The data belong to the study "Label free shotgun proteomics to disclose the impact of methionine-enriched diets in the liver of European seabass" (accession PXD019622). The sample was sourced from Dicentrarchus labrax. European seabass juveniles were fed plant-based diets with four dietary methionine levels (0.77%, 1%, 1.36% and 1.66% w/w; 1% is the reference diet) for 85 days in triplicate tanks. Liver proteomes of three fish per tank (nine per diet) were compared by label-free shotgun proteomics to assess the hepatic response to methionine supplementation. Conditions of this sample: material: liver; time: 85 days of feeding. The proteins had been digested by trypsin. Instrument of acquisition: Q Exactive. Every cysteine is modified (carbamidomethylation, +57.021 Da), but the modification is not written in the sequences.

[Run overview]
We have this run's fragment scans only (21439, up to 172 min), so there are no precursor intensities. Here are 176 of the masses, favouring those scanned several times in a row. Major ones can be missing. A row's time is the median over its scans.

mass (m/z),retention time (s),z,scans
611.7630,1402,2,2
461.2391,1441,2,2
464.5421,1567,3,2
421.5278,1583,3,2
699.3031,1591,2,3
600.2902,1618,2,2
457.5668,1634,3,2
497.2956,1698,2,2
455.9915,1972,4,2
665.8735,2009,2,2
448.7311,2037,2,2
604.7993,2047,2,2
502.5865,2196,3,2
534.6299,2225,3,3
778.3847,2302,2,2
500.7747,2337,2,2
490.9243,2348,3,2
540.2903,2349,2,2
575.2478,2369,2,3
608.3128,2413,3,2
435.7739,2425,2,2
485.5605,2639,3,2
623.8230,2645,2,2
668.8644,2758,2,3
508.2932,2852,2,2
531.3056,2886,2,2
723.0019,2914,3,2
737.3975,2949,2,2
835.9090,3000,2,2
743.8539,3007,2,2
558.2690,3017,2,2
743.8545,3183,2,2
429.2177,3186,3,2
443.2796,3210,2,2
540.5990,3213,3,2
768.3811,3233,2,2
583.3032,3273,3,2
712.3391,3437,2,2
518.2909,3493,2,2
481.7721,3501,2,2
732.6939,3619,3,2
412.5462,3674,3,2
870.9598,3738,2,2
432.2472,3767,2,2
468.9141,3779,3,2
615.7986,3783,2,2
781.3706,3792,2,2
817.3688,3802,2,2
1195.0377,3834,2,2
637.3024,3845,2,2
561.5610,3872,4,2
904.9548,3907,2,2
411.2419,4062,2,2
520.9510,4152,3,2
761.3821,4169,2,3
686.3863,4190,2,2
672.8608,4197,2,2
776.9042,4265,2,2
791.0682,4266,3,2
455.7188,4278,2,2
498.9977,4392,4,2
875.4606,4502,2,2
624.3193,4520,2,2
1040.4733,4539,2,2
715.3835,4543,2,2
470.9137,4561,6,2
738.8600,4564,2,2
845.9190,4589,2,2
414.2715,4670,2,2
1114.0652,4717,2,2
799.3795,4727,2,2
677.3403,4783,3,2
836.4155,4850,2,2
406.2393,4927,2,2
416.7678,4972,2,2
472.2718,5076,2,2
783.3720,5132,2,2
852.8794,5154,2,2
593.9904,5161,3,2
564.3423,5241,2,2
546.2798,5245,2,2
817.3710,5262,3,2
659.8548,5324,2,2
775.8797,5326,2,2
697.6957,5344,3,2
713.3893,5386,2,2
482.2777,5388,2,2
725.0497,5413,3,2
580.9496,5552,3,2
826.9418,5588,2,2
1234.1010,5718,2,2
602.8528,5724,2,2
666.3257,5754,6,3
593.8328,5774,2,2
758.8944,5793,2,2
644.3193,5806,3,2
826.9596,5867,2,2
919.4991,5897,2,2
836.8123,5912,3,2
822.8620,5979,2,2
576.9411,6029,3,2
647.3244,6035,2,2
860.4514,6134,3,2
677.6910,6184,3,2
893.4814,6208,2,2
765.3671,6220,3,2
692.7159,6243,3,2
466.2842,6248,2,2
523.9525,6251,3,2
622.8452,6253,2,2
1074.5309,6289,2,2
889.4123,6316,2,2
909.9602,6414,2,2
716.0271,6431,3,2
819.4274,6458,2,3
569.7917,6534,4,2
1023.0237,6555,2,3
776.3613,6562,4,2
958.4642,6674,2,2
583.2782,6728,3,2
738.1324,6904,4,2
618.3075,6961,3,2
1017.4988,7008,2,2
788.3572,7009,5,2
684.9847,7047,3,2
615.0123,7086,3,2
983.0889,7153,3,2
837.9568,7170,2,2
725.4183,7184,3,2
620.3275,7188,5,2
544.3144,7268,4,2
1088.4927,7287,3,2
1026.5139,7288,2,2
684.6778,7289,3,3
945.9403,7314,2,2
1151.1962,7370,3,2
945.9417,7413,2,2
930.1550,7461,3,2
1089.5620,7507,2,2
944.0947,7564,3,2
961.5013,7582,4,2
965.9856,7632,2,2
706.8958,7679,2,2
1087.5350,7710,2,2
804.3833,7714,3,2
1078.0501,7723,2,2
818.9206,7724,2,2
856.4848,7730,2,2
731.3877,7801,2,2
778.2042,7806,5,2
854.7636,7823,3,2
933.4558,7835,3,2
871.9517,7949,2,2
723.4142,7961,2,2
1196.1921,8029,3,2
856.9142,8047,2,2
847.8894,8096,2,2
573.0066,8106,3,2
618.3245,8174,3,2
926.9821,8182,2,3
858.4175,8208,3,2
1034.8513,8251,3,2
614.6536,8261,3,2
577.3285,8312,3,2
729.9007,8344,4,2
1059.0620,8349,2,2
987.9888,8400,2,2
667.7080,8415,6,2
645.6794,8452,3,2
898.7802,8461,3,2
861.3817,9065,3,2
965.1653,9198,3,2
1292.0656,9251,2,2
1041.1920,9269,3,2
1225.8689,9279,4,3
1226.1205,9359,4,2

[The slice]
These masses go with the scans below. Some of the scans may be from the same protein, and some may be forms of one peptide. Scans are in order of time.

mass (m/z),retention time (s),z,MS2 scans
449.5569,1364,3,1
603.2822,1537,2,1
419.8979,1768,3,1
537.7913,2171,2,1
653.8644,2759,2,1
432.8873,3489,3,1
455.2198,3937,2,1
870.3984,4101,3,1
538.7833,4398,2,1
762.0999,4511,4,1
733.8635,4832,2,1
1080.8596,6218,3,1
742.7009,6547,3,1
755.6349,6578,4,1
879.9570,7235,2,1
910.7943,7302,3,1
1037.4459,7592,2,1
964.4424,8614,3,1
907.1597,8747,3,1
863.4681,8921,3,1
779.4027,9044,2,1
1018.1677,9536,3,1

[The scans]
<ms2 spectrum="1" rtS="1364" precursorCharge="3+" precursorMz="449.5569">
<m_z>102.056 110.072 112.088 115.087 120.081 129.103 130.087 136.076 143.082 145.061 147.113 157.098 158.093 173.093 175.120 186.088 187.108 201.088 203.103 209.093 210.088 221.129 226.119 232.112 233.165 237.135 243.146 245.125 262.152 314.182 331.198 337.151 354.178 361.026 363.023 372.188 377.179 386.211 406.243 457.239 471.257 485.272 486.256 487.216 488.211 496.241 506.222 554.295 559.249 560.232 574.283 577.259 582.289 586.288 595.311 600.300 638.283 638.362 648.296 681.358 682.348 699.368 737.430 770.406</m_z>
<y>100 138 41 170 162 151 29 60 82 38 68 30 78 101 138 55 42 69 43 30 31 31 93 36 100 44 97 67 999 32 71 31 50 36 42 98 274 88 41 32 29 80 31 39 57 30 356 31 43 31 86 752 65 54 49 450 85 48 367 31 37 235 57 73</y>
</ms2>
Candidate peptides: {"NKEIDVAAEDSR": "99%"}
Peak assignments:
y1: 175.120
y2: 262.152
y3: 377.179
y4: 506.222
y5: 577.259
y6: 648.296
b2: 243.146
b3: 372.188
b4: 485.272
b5: 600.300
b6: 699.368
b7: 770.406
y1-NH3: 158.093
y2-NH3: 245.125
y4-H2O: 488.211
y5-H2O: 559.249
y5-NH3: 560.232
b2-NH3: 226.119
b3-H2O: 354.178
b5-H2O: 582.289
b6-H2O: 681.358
b6-NH3: 682.348
internal-AA-CO: 115.087
internal-AA: 143.082
internal-AE-CO: 173.093
internal-AE: 201.088
internal-KEID: 486.256
imm. E: 102.056
imm. R-NH3: 112.088

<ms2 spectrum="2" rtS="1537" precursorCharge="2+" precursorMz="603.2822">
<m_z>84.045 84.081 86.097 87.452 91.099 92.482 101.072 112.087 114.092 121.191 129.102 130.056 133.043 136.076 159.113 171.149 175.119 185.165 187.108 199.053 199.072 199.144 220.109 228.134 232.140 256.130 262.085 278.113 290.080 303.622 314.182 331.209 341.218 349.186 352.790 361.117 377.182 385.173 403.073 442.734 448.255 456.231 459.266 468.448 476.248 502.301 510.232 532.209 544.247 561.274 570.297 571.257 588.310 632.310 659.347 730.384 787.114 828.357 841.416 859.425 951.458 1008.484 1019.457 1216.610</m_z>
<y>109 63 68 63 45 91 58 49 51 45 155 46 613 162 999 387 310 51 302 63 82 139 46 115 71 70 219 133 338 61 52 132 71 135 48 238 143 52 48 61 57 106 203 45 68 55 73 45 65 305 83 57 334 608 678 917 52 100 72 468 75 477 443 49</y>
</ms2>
Candidate peptides: {"SVCEAAEQGVR": "99%"}
Peak assignments:
y1: 175.119
y3: 331.209
y4: 459.266
y5: 588.310
y6: 659.347
y7: 730.384
y8: 859.425
y9: 1019.457
y9 2+: 510.232
b2: 187.108
y3-NH3: 314.182
y5-H2O: 570.297
y8-H2O: 841.416
a2: 159.113
internal-CE-CO: 262.085
internal-CE: 290.080
internal-CEA: 361.117
imm. E-H2O: 84.045
imm. Q: 101.072
imm. R-NH3: 112.087
imm. C(cam): 133.043
Probable co-eluting peptide: VVGGYVAGGSGQR, 2+, precursor 603.81. Ions: b2 199.144, b5 476.248, y6 561.274, y7 632.310, y10 951.458, y11 1008.484

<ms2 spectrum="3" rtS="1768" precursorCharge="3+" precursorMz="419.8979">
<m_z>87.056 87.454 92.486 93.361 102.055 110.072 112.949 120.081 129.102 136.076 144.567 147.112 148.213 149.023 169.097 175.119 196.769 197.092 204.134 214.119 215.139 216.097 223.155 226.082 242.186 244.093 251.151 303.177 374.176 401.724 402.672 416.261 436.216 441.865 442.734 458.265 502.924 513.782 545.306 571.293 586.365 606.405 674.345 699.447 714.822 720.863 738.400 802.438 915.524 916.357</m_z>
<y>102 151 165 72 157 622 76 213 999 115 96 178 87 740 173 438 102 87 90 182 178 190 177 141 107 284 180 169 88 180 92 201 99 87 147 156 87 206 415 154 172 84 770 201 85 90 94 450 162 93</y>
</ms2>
Candidate peptides: {"VNELKEELQR": "99%"}
Peak assignments:
y1: 175.119
y2: 303.177
y3: 416.261
y4: 545.306
y5: 674.345
y6: 802.438
y6 2+: 401.724
y7: 915.524
y7 2+: 458.265
b2: 214.119
y8-H2O 2+: 513.782
y9-NH3 2+: 571.293
b2-NH3: 197.092
imm. N: 87.056
imm. E: 102.055

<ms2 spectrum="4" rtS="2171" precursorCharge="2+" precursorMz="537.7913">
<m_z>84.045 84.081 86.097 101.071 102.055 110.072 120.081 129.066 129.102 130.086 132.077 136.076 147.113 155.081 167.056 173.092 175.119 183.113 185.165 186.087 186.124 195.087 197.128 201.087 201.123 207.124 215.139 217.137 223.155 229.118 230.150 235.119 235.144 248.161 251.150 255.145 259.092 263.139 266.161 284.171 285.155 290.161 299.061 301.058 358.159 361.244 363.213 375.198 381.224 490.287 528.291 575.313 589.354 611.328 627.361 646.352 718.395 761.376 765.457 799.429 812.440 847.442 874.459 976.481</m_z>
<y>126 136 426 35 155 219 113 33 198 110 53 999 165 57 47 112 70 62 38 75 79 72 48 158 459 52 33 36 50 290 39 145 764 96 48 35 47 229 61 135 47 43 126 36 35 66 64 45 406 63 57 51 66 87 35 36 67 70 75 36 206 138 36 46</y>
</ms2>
Candidate peptides: {"YVANVFPHK": "99%"}
Peak assignments:
y1: 147.113
y2: 284.171
y3: 381.224
y4: 528.291
y5: 627.361
y7: 812.440
b2: 263.139
y1-H2O: 129.102
y1-NH3: 130.086
y2-H2O: 266.161
y3-H2O: 363.213
a2: 235.144
internal-AN: 186.087
internal-PH-CO: 207.124
internal-PH: 235.119
internal-VAN: 285.155
imm. K-NH3: 84.081
imm. H: 110.072
imm. F: 120.081
imm. Y: 136.076
Probable co-eluting peptide: VEEEVELTK, 2+, precursor 538.28. Ions: b2 229.118, y2 248.161, b3 358.159, y3 361.244, y4 490.287, y5 589.354, y6 718.395, y7 847.442, y8 976.481

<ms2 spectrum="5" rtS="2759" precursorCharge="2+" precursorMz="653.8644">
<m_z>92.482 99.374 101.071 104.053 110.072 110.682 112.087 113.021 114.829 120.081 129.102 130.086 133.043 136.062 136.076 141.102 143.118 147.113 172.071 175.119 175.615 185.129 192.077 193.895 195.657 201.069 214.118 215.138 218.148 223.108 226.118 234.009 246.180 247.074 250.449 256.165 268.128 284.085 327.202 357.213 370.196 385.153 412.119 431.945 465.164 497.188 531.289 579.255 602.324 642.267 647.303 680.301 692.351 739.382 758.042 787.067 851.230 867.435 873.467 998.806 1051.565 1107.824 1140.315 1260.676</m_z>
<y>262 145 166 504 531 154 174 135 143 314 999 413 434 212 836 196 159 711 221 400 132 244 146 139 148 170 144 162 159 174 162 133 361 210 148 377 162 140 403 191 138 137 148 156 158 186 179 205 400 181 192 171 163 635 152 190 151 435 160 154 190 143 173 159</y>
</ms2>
Candidate peptides: {"ALAALQHAGELGR": "99%"}
Peak assignments:
y1: 175.119
y5: 531.289
y6: 602.324
y7: 739.382
y7 2+: 370.196
y8: 867.435
y10: 1051.565
b2: 185.129
b3: 256.165
b4: 327.202
imm. Q: 101.071
imm. H: 110.072
imm. R-NH3: 112.087

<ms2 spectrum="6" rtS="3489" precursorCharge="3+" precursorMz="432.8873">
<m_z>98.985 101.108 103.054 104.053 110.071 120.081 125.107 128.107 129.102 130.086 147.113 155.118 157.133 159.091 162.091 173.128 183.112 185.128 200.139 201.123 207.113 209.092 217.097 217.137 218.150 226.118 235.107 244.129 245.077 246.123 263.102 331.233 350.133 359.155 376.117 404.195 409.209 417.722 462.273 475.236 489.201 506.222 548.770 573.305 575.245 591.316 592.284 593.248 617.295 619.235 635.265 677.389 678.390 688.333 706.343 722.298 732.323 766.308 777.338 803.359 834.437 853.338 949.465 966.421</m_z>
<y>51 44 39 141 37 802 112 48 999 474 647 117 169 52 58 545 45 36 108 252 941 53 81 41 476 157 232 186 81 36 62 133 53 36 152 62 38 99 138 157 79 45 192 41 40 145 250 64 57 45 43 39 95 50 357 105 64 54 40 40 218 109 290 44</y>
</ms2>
Candidate peptides: no reliable match

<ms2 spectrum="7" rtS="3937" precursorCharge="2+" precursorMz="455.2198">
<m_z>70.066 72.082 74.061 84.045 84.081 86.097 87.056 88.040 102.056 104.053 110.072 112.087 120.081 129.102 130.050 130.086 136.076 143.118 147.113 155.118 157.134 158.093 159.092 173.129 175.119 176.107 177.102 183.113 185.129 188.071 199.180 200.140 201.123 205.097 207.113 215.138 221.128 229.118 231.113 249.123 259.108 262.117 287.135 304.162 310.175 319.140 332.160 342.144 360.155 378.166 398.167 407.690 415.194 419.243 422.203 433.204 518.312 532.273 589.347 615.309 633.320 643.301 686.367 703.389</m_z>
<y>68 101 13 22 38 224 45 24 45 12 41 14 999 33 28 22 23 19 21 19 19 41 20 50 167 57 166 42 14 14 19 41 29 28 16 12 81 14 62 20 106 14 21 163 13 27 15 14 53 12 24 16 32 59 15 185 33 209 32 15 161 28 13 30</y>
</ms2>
Candidate peptides: {"(+42.01)-SFTVEER": "99%"}
Peak assignments:
y1: 175.119
y2: 304.162
y3: 433.204
y4: 532.273
y5: 633.320
b1: 130.050
b3: 378.166
y1-NH3: 158.093
y2-NH3: 287.135
y3-H2O: 415.194
y5-H2O: 615.309
b2-H2O: 259.108
b3-H2O: 360.155
a1: 102.056
a2: 249.123
internal-TV-CO: 173.129
internal-TV-H2O: 183.113
internal-TV: 201.123
internal-VE: 229.118
imm. V: 72.082
imm. T: 74.061
imm. E-H2O: 84.045
imm. R-NH3: 112.087
imm. F: 120.081
Probable co-eluting peptide: GFNAVMLR, 2+, precursor 454.24. Ions: b2 205.097, b3 319.140, y3 419.243, y4 518.312, y5 589.347, y6 703.389

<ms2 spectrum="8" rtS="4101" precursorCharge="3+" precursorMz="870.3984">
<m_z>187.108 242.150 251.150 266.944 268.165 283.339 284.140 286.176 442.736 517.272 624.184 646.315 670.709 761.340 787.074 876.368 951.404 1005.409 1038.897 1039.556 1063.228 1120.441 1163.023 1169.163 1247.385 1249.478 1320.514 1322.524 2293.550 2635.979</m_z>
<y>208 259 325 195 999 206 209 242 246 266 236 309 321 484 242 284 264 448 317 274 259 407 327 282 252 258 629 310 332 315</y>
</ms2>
Candidate peptides: {"VSVIQFQEETKAEDEDDEAAAER": "90%"}
Peak assignments:
y5: 517.272
y6: 646.315
y7: 761.340
y8: 876.368
y9: 1005.409
y10: 1120.441
y11: 1249.478
y12: 1320.514
b2: 187.108
b3: 286.176
b3-H2O: 268.165
internal-IQ: 242.150

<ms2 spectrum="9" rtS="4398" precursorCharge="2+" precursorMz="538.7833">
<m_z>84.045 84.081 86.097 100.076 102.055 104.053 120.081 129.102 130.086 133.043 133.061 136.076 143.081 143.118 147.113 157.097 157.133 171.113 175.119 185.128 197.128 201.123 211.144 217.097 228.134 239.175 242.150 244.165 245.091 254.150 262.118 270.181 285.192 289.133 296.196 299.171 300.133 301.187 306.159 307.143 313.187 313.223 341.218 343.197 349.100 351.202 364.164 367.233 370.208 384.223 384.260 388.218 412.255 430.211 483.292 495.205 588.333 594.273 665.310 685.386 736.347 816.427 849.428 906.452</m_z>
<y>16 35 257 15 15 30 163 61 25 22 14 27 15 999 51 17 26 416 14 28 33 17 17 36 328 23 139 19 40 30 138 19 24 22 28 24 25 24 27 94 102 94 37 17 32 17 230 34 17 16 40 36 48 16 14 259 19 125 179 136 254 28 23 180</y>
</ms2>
Candidate peptides: none found
Some peaks fit a peptide that may have been co-isolated: FNMPSISGPK, 2+, precursor 539.27. Ions: y1 147.113, y2 244.165, b2 262.118, y3 301.187, y4 388.218, y6 588.333, y7 685.386, y8 816.427

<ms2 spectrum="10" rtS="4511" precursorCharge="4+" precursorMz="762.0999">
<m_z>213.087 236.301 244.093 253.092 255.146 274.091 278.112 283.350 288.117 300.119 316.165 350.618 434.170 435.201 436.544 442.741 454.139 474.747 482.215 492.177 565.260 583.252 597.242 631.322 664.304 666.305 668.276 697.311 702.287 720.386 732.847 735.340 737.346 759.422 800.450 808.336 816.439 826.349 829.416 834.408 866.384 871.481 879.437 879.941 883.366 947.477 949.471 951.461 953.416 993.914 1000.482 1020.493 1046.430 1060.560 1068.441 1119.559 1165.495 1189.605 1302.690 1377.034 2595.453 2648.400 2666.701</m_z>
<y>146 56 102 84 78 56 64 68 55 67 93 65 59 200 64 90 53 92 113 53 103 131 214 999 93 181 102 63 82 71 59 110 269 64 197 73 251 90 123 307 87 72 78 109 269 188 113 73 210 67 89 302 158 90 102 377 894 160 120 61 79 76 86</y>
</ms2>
Candidate peptides: {"ASWHDASAGYNETDTHLEIMGKPVMER": "99%"}
Peak assignments:
y3: 435.201
y5: 631.322
y5 2+: 316.165
y6: 759.422
y7: 816.439
y8: 947.477
y9: 1060.560
y10: 1189.605
y11: 1302.690
y17 2+: 1000.482
b4: 482.215
b5: 597.242
b6: 668.276
b8: 826.349
b9: 883.366
b10: 1046.430
b8-H2O: 808.336

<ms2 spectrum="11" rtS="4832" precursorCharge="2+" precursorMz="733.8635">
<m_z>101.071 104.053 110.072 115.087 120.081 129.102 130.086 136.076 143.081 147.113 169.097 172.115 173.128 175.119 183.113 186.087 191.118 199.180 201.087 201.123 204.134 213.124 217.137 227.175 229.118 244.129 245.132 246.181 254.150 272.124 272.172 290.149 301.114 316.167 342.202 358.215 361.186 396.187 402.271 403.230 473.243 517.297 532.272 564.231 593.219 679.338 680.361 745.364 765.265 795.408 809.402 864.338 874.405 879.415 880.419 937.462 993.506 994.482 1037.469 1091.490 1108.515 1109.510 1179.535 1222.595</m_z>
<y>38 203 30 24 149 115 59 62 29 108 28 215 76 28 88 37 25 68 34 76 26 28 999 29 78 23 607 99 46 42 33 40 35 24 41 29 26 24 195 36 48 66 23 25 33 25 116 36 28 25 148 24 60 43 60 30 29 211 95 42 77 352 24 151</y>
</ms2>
Candidate peptides: {"MLIDGQEYDGVVK": "99%"}
Peak assignments:
y1: 147.113
y2: 246.181
y4: 402.271
y5: 517.297
y6: 680.361
y7: 809.402
y8: 937.462
y9: 994.482
y10: 1109.510
y11: 1222.595
b2: 245.132
b3: 358.215
b4: 473.243
y1-H2O: 129.102
y1-NH3: 130.086
y10-H2O: 1091.490
a2: 217.137
internal-GQ: 186.087
internal-LI-CO: 199.180
internal-ID-CO: 201.123
internal-LI: 227.175
internal-ID: 229.118
internal-DGV: 272.124
internal-DGQ: 301.114
internal-LID: 342.202
imm. Q: 101.071
imm. M: 104.053
imm. Y: 136.076

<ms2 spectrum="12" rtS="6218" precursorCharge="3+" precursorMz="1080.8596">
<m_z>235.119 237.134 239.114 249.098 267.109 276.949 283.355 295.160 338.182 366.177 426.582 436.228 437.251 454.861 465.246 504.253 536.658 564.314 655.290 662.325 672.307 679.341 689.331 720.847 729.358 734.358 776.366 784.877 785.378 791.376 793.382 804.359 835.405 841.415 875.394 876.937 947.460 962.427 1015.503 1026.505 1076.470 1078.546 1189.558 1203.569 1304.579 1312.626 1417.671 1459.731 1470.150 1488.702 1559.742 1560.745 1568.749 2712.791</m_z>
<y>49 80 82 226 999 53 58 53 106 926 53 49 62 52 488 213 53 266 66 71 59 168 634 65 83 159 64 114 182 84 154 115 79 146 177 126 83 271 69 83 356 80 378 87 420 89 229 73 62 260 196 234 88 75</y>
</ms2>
Candidate peptides: {"(+42.01)-SHVVVDNPHGLDQQLAALDLNSADGQGGGTGR": "99%"}
Peak assignments:
y6: 504.253
y8: 689.331
y9: 804.359
y10: 875.394
y11: 962.427
y12: 1076.470
y13: 1189.558
y14: 1304.579
y15: 1417.671
y16: 1488.702
y17: 1559.742
b2: 267.109
b3: 366.177
b4: 465.246
b5: 564.314
b6: 679.341
b7: 793.382
b12: 1312.626
b13 2+: 720.847
b14: 1568.749
b14 2+: 784.877
b15 2+: 841.415
b16 2+: 876.937
b19 2+: 1026.505
y8-NH3: 672.307
b2-H2O: 249.098
a2: 239.114
a3: 338.182
a4: 437.251
internal-PH: 235.119
internal-HV: 237.134
b14 2+ M+1: 785.378
y17 M+1: 1560.745

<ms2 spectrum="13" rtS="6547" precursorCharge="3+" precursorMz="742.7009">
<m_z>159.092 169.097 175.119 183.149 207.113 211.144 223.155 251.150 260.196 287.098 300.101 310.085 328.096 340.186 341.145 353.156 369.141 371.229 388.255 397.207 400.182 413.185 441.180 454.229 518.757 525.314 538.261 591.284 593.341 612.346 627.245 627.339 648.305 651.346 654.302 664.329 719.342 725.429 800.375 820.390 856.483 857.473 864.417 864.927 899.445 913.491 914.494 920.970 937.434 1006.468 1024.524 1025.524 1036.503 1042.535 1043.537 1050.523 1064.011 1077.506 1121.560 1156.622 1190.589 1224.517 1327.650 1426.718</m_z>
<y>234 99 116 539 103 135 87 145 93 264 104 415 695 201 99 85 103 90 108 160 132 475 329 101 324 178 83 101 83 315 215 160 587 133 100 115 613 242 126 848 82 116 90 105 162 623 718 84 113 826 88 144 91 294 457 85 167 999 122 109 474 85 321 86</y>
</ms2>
Candidate peptides: unknown

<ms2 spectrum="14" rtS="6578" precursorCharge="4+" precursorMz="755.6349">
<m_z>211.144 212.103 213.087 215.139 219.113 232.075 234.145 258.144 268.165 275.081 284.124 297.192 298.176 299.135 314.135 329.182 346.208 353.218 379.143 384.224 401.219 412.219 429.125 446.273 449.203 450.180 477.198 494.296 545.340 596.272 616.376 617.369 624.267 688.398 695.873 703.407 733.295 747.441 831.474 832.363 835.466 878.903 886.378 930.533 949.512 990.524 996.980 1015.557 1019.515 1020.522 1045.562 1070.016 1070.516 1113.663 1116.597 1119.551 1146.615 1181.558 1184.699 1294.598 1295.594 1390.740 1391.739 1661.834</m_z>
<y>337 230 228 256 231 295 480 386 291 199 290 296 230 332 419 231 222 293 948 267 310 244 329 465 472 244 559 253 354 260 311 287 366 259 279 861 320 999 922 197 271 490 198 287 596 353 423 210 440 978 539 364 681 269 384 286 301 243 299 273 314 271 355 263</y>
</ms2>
Candidate peptides: {"SGGPLGLSIVGGSDHASHPFGVNEPGVFISK": "90%"}
Peak assignments:
y2: 234.145
y4: 494.296
y7: 747.441
y9: 990.524
y11: 1146.615
y13: 1390.740
y13 2+: 695.873
y21 2+: 1070.016
y22 2+: 1119.551
b4: 299.135
b5: 412.219
a5: 384.224
y21 2+ M+1: 1070.516
y13 M+1: 1391.739

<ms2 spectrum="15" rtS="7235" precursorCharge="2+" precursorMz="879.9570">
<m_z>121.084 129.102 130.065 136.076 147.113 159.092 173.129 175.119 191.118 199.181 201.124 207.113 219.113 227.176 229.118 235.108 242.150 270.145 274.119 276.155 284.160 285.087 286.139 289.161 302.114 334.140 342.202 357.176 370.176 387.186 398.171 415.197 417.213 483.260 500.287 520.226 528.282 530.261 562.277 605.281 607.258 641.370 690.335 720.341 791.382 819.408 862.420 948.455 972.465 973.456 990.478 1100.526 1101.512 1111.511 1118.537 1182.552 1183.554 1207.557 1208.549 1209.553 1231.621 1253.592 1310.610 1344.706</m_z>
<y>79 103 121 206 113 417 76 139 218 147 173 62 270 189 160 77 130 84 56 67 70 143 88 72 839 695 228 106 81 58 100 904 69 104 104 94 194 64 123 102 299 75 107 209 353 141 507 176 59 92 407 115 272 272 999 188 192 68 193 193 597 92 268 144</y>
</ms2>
Candidate peptides: {"WDLLIQQATQCLNR": "90%"}
Peak assignments:
y1: 175.119
y2: 289.161
y4: 562.277
y5: 690.335
y6: 791.382
y7: 862.420
y8: 990.478
y9: 1118.537
y10: 1231.621
y11: 1344.706
b2: 302.114
b3: 415.197
b4: 528.282
b5: 641.370
y8-H2O: 972.465
y8-NH3: 973.456
y9-H2O: 1100.526
y9-NH3: 1101.512
a2: 274.119
a4: 500.287
internal-LL-CO: 199.181
internal-DL-CO: 201.124
internal-LL: 227.176
internal-DL: 229.118
internal-IQ: 242.150
internal-DLL: 342.202
imm. W: 159.092

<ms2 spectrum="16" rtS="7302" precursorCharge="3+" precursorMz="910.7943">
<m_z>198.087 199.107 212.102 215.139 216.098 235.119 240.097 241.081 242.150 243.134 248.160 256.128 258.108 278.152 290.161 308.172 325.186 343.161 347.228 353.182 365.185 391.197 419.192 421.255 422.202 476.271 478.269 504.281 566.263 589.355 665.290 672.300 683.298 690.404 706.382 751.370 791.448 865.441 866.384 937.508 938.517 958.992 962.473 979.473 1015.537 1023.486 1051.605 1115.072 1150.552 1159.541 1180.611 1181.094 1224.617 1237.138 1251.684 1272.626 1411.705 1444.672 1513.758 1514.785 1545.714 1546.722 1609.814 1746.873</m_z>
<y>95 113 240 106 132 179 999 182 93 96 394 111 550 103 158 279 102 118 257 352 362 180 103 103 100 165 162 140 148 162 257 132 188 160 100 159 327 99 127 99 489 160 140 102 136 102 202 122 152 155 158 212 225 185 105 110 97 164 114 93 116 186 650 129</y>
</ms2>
Candidate peptides: {"EQLDNTIGIHPTCAEIFTTLEVTK": "99%"}
Peak assignments:
y2: 248.160
y3: 347.228
y4: 476.271
y5: 589.355
y6: 690.404
y7: 791.448
y8: 938.517
y9: 1051.605
y11: 1251.684
y12: 1411.705
y14: 1609.814
y15: 1746.873
y17 2+: 958.992
y18 2+: 1015.537
y22 2+: 1237.138
b2: 258.108
b2-H2O: 240.097
b2-NH3: 241.081
b3-H2O: 353.182
b6-H2O: 683.298
internal-NT-H2O: 198.087
internal-PT: 199.107
internal-TI: 215.139
internal-NT: 216.098
internal-HP: 235.119
internal-QL: 242.150
internal-EI: 243.134
internal-GIH: 308.172
internal-LDN: 343.161
internal-IGIH: 421.255
internal-PTCAEI: 672.300

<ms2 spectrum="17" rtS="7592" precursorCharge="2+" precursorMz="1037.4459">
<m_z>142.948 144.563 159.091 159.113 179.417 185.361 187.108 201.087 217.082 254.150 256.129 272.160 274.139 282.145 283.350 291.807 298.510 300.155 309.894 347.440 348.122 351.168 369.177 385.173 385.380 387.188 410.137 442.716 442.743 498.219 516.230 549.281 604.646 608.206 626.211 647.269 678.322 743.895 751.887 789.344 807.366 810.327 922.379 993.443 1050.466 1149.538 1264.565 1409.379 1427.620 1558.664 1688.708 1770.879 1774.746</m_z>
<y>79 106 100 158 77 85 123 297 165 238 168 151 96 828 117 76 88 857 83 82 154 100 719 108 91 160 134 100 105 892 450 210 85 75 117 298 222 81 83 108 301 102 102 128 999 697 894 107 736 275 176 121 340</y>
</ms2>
Candidate peptides: {"(+42.01)-ASVSEMYDVGWEEMRDK": "99%"}
Peak assignments:
y4: 549.281
y5: 678.322
y6: 807.366
y7: 993.443
y8: 1050.466
y9: 1149.538
y10: 1264.565
y11: 1427.620
y12: 1558.664
y14: 1774.746
b2: 201.087
b3: 300.155
b4: 387.188
b5: 516.230
b6: 647.269
b7: 810.327
b3-H2O: 282.145
b4-H2O: 369.177
b5-H2O: 498.219
a3: 272.160
internal-SV-CO: 159.113
internal-SV: 187.108
internal-SE: 217.082
internal-SVS-H2O: 256.129
internal-SVS: 274.139
internal-SEM: 348.122
internal-MYD: 410.137
imm. W: 159.091

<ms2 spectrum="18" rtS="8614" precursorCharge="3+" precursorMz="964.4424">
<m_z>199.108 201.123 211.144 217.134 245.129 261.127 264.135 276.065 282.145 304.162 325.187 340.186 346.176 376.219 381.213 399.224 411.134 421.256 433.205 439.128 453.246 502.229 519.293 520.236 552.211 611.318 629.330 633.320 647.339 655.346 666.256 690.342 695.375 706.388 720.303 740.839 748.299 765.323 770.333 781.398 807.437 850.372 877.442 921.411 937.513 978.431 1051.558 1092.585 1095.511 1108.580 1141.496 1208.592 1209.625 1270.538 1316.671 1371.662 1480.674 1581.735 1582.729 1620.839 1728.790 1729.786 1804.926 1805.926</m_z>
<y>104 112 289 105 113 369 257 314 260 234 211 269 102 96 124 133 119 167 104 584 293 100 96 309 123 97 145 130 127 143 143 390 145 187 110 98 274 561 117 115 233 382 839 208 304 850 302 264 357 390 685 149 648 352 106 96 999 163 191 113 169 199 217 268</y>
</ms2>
Candidate peptides: {"CDYINVPTTVFTPLEYGACGLSEER": "99%"}
Peak assignments:
y2: 304.162
y3: 433.205
y4: 520.236
y5: 633.320
y6: 690.342
y7: 850.372
y8: 921.411
y9: 978.431
y10: 1141.496
y11: 1270.538
y13: 1480.674
y13 2+: 740.839
y14: 1581.735
y15: 1728.790
b2: 276.065
b3: 439.128
b4: 552.211
b5: 666.256
b6: 765.323
y4-H2O: 502.229
b6-NH3: 748.299
a3: 411.134
internal-PT: 199.108
internal-TV: 201.123
internal-PL: 211.144
internal-PLE: 340.186
internal-FTP: 346.176
internal-VPTT: 399.224
internal-PTTVFT: 647.339
y14 M+1: 1582.729
y15 M+1: 1729.786

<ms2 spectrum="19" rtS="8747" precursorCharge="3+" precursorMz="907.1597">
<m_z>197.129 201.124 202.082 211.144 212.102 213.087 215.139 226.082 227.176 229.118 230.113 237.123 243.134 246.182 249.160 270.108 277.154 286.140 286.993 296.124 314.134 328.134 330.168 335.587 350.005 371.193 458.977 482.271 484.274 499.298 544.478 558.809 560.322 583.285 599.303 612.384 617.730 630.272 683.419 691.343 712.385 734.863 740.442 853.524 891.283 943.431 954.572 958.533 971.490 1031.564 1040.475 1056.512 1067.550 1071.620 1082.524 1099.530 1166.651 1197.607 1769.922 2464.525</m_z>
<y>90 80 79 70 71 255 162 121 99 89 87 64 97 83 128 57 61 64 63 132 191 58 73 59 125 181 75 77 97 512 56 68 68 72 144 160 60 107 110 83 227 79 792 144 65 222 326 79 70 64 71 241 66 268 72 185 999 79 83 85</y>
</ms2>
Candidate peptides: {"LEQLDLGSNELEVLPDTLGALPNLR": "99%"}
Peak assignments:
y4: 499.298
y5: 612.384
y6: 683.419
y7: 740.442
y8: 853.524
y9: 954.572
y11: 1166.651
b2: 243.134
b3: 371.193
b4: 484.274
b5: 599.303
b6: 712.385
b10: 1099.530
y4-NH3: 482.271
a2: 215.139
internal-LD-CO: 201.124
internal-SN: 202.082
internal-LP: 211.144
internal-PN: 212.102
internal-PD: 213.087
internal-LD: 229.118
internal-DLG: 286.140
internal-PDT-H2O: 296.124
internal-PDT: 314.134
internal-DTL: 330.168

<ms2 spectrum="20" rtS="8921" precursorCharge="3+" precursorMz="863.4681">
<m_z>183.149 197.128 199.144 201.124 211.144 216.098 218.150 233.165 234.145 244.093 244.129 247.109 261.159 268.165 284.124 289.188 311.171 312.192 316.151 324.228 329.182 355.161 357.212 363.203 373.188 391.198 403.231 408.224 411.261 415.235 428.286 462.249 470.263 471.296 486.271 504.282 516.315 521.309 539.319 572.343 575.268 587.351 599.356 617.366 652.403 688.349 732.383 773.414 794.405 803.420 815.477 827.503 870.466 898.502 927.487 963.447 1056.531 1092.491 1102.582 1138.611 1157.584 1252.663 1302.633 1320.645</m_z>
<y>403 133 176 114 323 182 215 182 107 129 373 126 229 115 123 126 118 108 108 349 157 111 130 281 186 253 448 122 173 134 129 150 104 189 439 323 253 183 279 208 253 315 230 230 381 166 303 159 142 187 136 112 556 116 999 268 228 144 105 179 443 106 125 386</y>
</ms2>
Candidate peptides: {"TAAFLLPILSQIYTEGPGEALNAAK": "99%"}
Peak assignments:
y2: 218.150
y3: 289.188
y4: 403.231
y5: 516.315
y6: 587.351
y8: 773.414
y9: 870.466
y10: 927.487
y11: 1056.531
y12: 1157.584
y13: 1320.645
b3: 244.129
b4: 391.198
b5: 504.282
b6: 617.366
b8: 827.503
y2-NH3: 201.124
y13-H2O: 1302.633
b4-H2O: 373.188
b5-H2O: 486.271
b6-H2O: 599.356
a4: 363.203
internal-LP-CO: 183.149
internal-LP: 211.144
internal-SQ: 216.098
internal-FL-CO: 233.165
internal-FL: 261.159
internal-EGP: 284.124
internal-LSQ-H2O: 311.171
internal-LLP: 324.228
internal-LSQ: 329.182
internal-PGEA: 355.161
internal-PILS: 411.261
internal-FLLP: 471.296
internal-PILSQ: 539.319
internal-PILSQI: 652.403

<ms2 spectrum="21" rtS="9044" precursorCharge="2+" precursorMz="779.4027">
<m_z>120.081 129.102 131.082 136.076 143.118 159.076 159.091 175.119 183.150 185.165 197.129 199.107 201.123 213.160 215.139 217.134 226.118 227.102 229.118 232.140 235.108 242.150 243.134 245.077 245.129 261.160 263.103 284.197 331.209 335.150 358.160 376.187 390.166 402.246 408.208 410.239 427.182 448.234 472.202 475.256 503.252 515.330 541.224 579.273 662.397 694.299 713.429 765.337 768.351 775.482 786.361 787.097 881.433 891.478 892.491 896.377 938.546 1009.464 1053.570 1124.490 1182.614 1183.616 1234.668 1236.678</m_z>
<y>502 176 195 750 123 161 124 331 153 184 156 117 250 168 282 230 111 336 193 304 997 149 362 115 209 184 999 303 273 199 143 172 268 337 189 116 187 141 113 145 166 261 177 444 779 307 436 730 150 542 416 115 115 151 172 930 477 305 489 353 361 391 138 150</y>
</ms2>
Candidate peptides: {"DFLEDYIFLAVGR": "99%"}
Peak assignments:
y1: 175.119
y2: 232.140
y3: 331.209
y4: 402.246
y5: 515.330
y6: 662.397
y7: 775.482
y8: 938.546
y9: 1053.570
y10: 1182.614
b2: 263.103
b3: 376.187
a2: 235.108
internal-LAV: 284.197
internal-LED: 358.160
imm. F: 120.081
imm. Y: 136.076
y10 M+1: 1183.616
Probable co-eluting peptide: QEDVSVQLEALDIMADMLCR, 3+, precursor 779.37. Ions: y2 335.150, y3 448.234, b4 472.202, y4 579.273, y5 694.299, y6 765.337, b7 786.361, y7 896.377, y8 1009.464, y9 1124.490

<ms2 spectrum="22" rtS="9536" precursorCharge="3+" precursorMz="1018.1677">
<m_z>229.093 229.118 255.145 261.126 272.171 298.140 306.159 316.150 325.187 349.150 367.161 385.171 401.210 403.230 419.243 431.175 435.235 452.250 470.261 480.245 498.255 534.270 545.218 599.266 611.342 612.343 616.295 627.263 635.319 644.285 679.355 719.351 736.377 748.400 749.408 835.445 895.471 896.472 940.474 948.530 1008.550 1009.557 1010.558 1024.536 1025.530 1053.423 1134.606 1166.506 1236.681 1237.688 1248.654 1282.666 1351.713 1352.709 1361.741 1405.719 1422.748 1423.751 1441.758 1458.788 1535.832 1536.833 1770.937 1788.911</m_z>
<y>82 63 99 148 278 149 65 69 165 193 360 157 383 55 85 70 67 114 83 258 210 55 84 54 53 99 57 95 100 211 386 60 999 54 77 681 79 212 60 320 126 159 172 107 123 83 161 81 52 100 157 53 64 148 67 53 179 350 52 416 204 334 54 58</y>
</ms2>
Candidate peptides: {"DSLDNVMDYLVNNTPLNWLVGPFYPR": "99%"}
Peak assignments:
y2: 272.171
y3: 435.235
y5: 679.355
y6: 736.377
y7: 835.445
y8: 948.530
y9: 1134.606
y10: 1248.654
y11: 1361.741
y12: 1458.788
b3: 316.150
b4: 431.175
b5: 545.218
b6: 644.285
b9: 1053.423
b10: 1166.506
y2-NH3: 255.145
y6-NH3: 719.351
y12-NH3: 1441.758
b3-H2O: 298.140
b6-NH3: 627.263
a6: 616.295
internal-NN: 229.093
internal-LD: 229.118
internal-PLN: 325.187

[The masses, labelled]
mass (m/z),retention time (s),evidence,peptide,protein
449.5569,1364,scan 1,NKEIDVAAEDSR,"Inter-alpha-trypsin inhibitor heavy chain 3b, tandem duplicate 1 (A0A8P4KPX1)"
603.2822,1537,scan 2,SVCEAAEQGVR,plin2
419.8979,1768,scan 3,VNELKEELQR,hnrnpul1
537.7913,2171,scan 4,YVANVFPHK,ppa1b
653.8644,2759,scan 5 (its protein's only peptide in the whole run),ALAALQHAGELGR,ccdc51 (rests on one peptide)
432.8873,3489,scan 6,unknown,-
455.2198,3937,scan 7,(+42.01)-SFTVEER,ppa1b
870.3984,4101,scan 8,VSVIQFQEETKAEDEDDEAAAER,Protein scribble homolog (A0A8C4F9Y3)
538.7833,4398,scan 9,unknown,-
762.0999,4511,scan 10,ASWHDASAGYNETDTHLEIMGKPVMER,gamt
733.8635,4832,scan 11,MLIDGQEYDGVVK,"Inter-alpha-trypsin inhibitor heavy chain 3b, tandem duplicate 1 (A0A8P4KPX1)"
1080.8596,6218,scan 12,(+42.01)-SHVVVDNPHGLDQQLAALDLNSADGQGGGTGR,ddx3xa
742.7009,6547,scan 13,unknown,-
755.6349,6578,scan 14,SGGPLGLSIVGGSDHASHPFGVNEPGVFISK,Protein scribble homolog (A0A8C4F9Y3)
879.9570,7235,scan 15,WDLLIQQATQCLNR,hnrnpul1
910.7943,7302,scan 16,EQLDNTIGIHPTCAEIFTTLEVTK,thioredoxin-disulfide reductase (NADPH) (A0A8C4EY79)
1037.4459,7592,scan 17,(+42.01)-ASVSEMYDVGWEEMRDK,ER membrane protein complex subunit 2 (A0A8P4K3Q7)
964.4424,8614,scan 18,CDYINVPTTVFTPLEYGACGLSEER,thioredoxin-disulfide reductase (NADPH) (A0A8C4EY79)
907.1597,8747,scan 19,LEQLDLGSNELEVLPDTLGALPNLR,Protein scribble homolog (A0A8C4F9Y3)
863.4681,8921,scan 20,TAAFLLPILSQIYTEGPGEALNAAK,a variant or close relative of ddx3xa
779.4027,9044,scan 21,DFLEDYIFLAVGR,ddx3xa
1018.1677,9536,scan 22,DSLDNVMDYLVNNTPLNWLVGPFYPR,plin2

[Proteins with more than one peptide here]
- Scans 1 and 11: 2 peptides of Inter-alpha-trypsin inhibitor heavy chain 3b, tandem duplicate 1 (LOC127372346, A0A8P4KPX1). These scans cover residues 78-90 and 811-822 of its 919 residues.
- Scans 2 and 22: 2 peptides of Perilipin (plin2, A0A8C4I1R3). These scans cover residues 45-55 and 376-401 of its 449 residues.
- Scans 3 and 15: 2 peptides of Heterogeneous nuclear ribonucleoprotein U-like 1 (hnrnpul1, A0A8P4KHD6). These scans cover residues 10-19 and 531-544 of its 869 residues.
- Scans 4 and 7: 2 peptides of inorganic diphosphatase (ppa1b, A0A8C4EID5). These scans cover residues 2-8 and 81-89 of its 291 residues.
- Scans 8, 14 and 19: 3 peptides of Protein scribble homolog (A0A8C4F9Y3). These scans cover residues 176-200, 444-466 and 994-1024 of its 1765 residues.
- Scans 12, 20 and 21: 3 peptides of RNA helicase (ddx3xa, A0A8C4H6T9) or of its close relatives.
- Scans 16 and 18: 2 peptides of thioredoxin-disulfide reductase (NADPH) (A0A8C4EY79). These scans cover residues 468-492 and 566-589 of its 602 residues.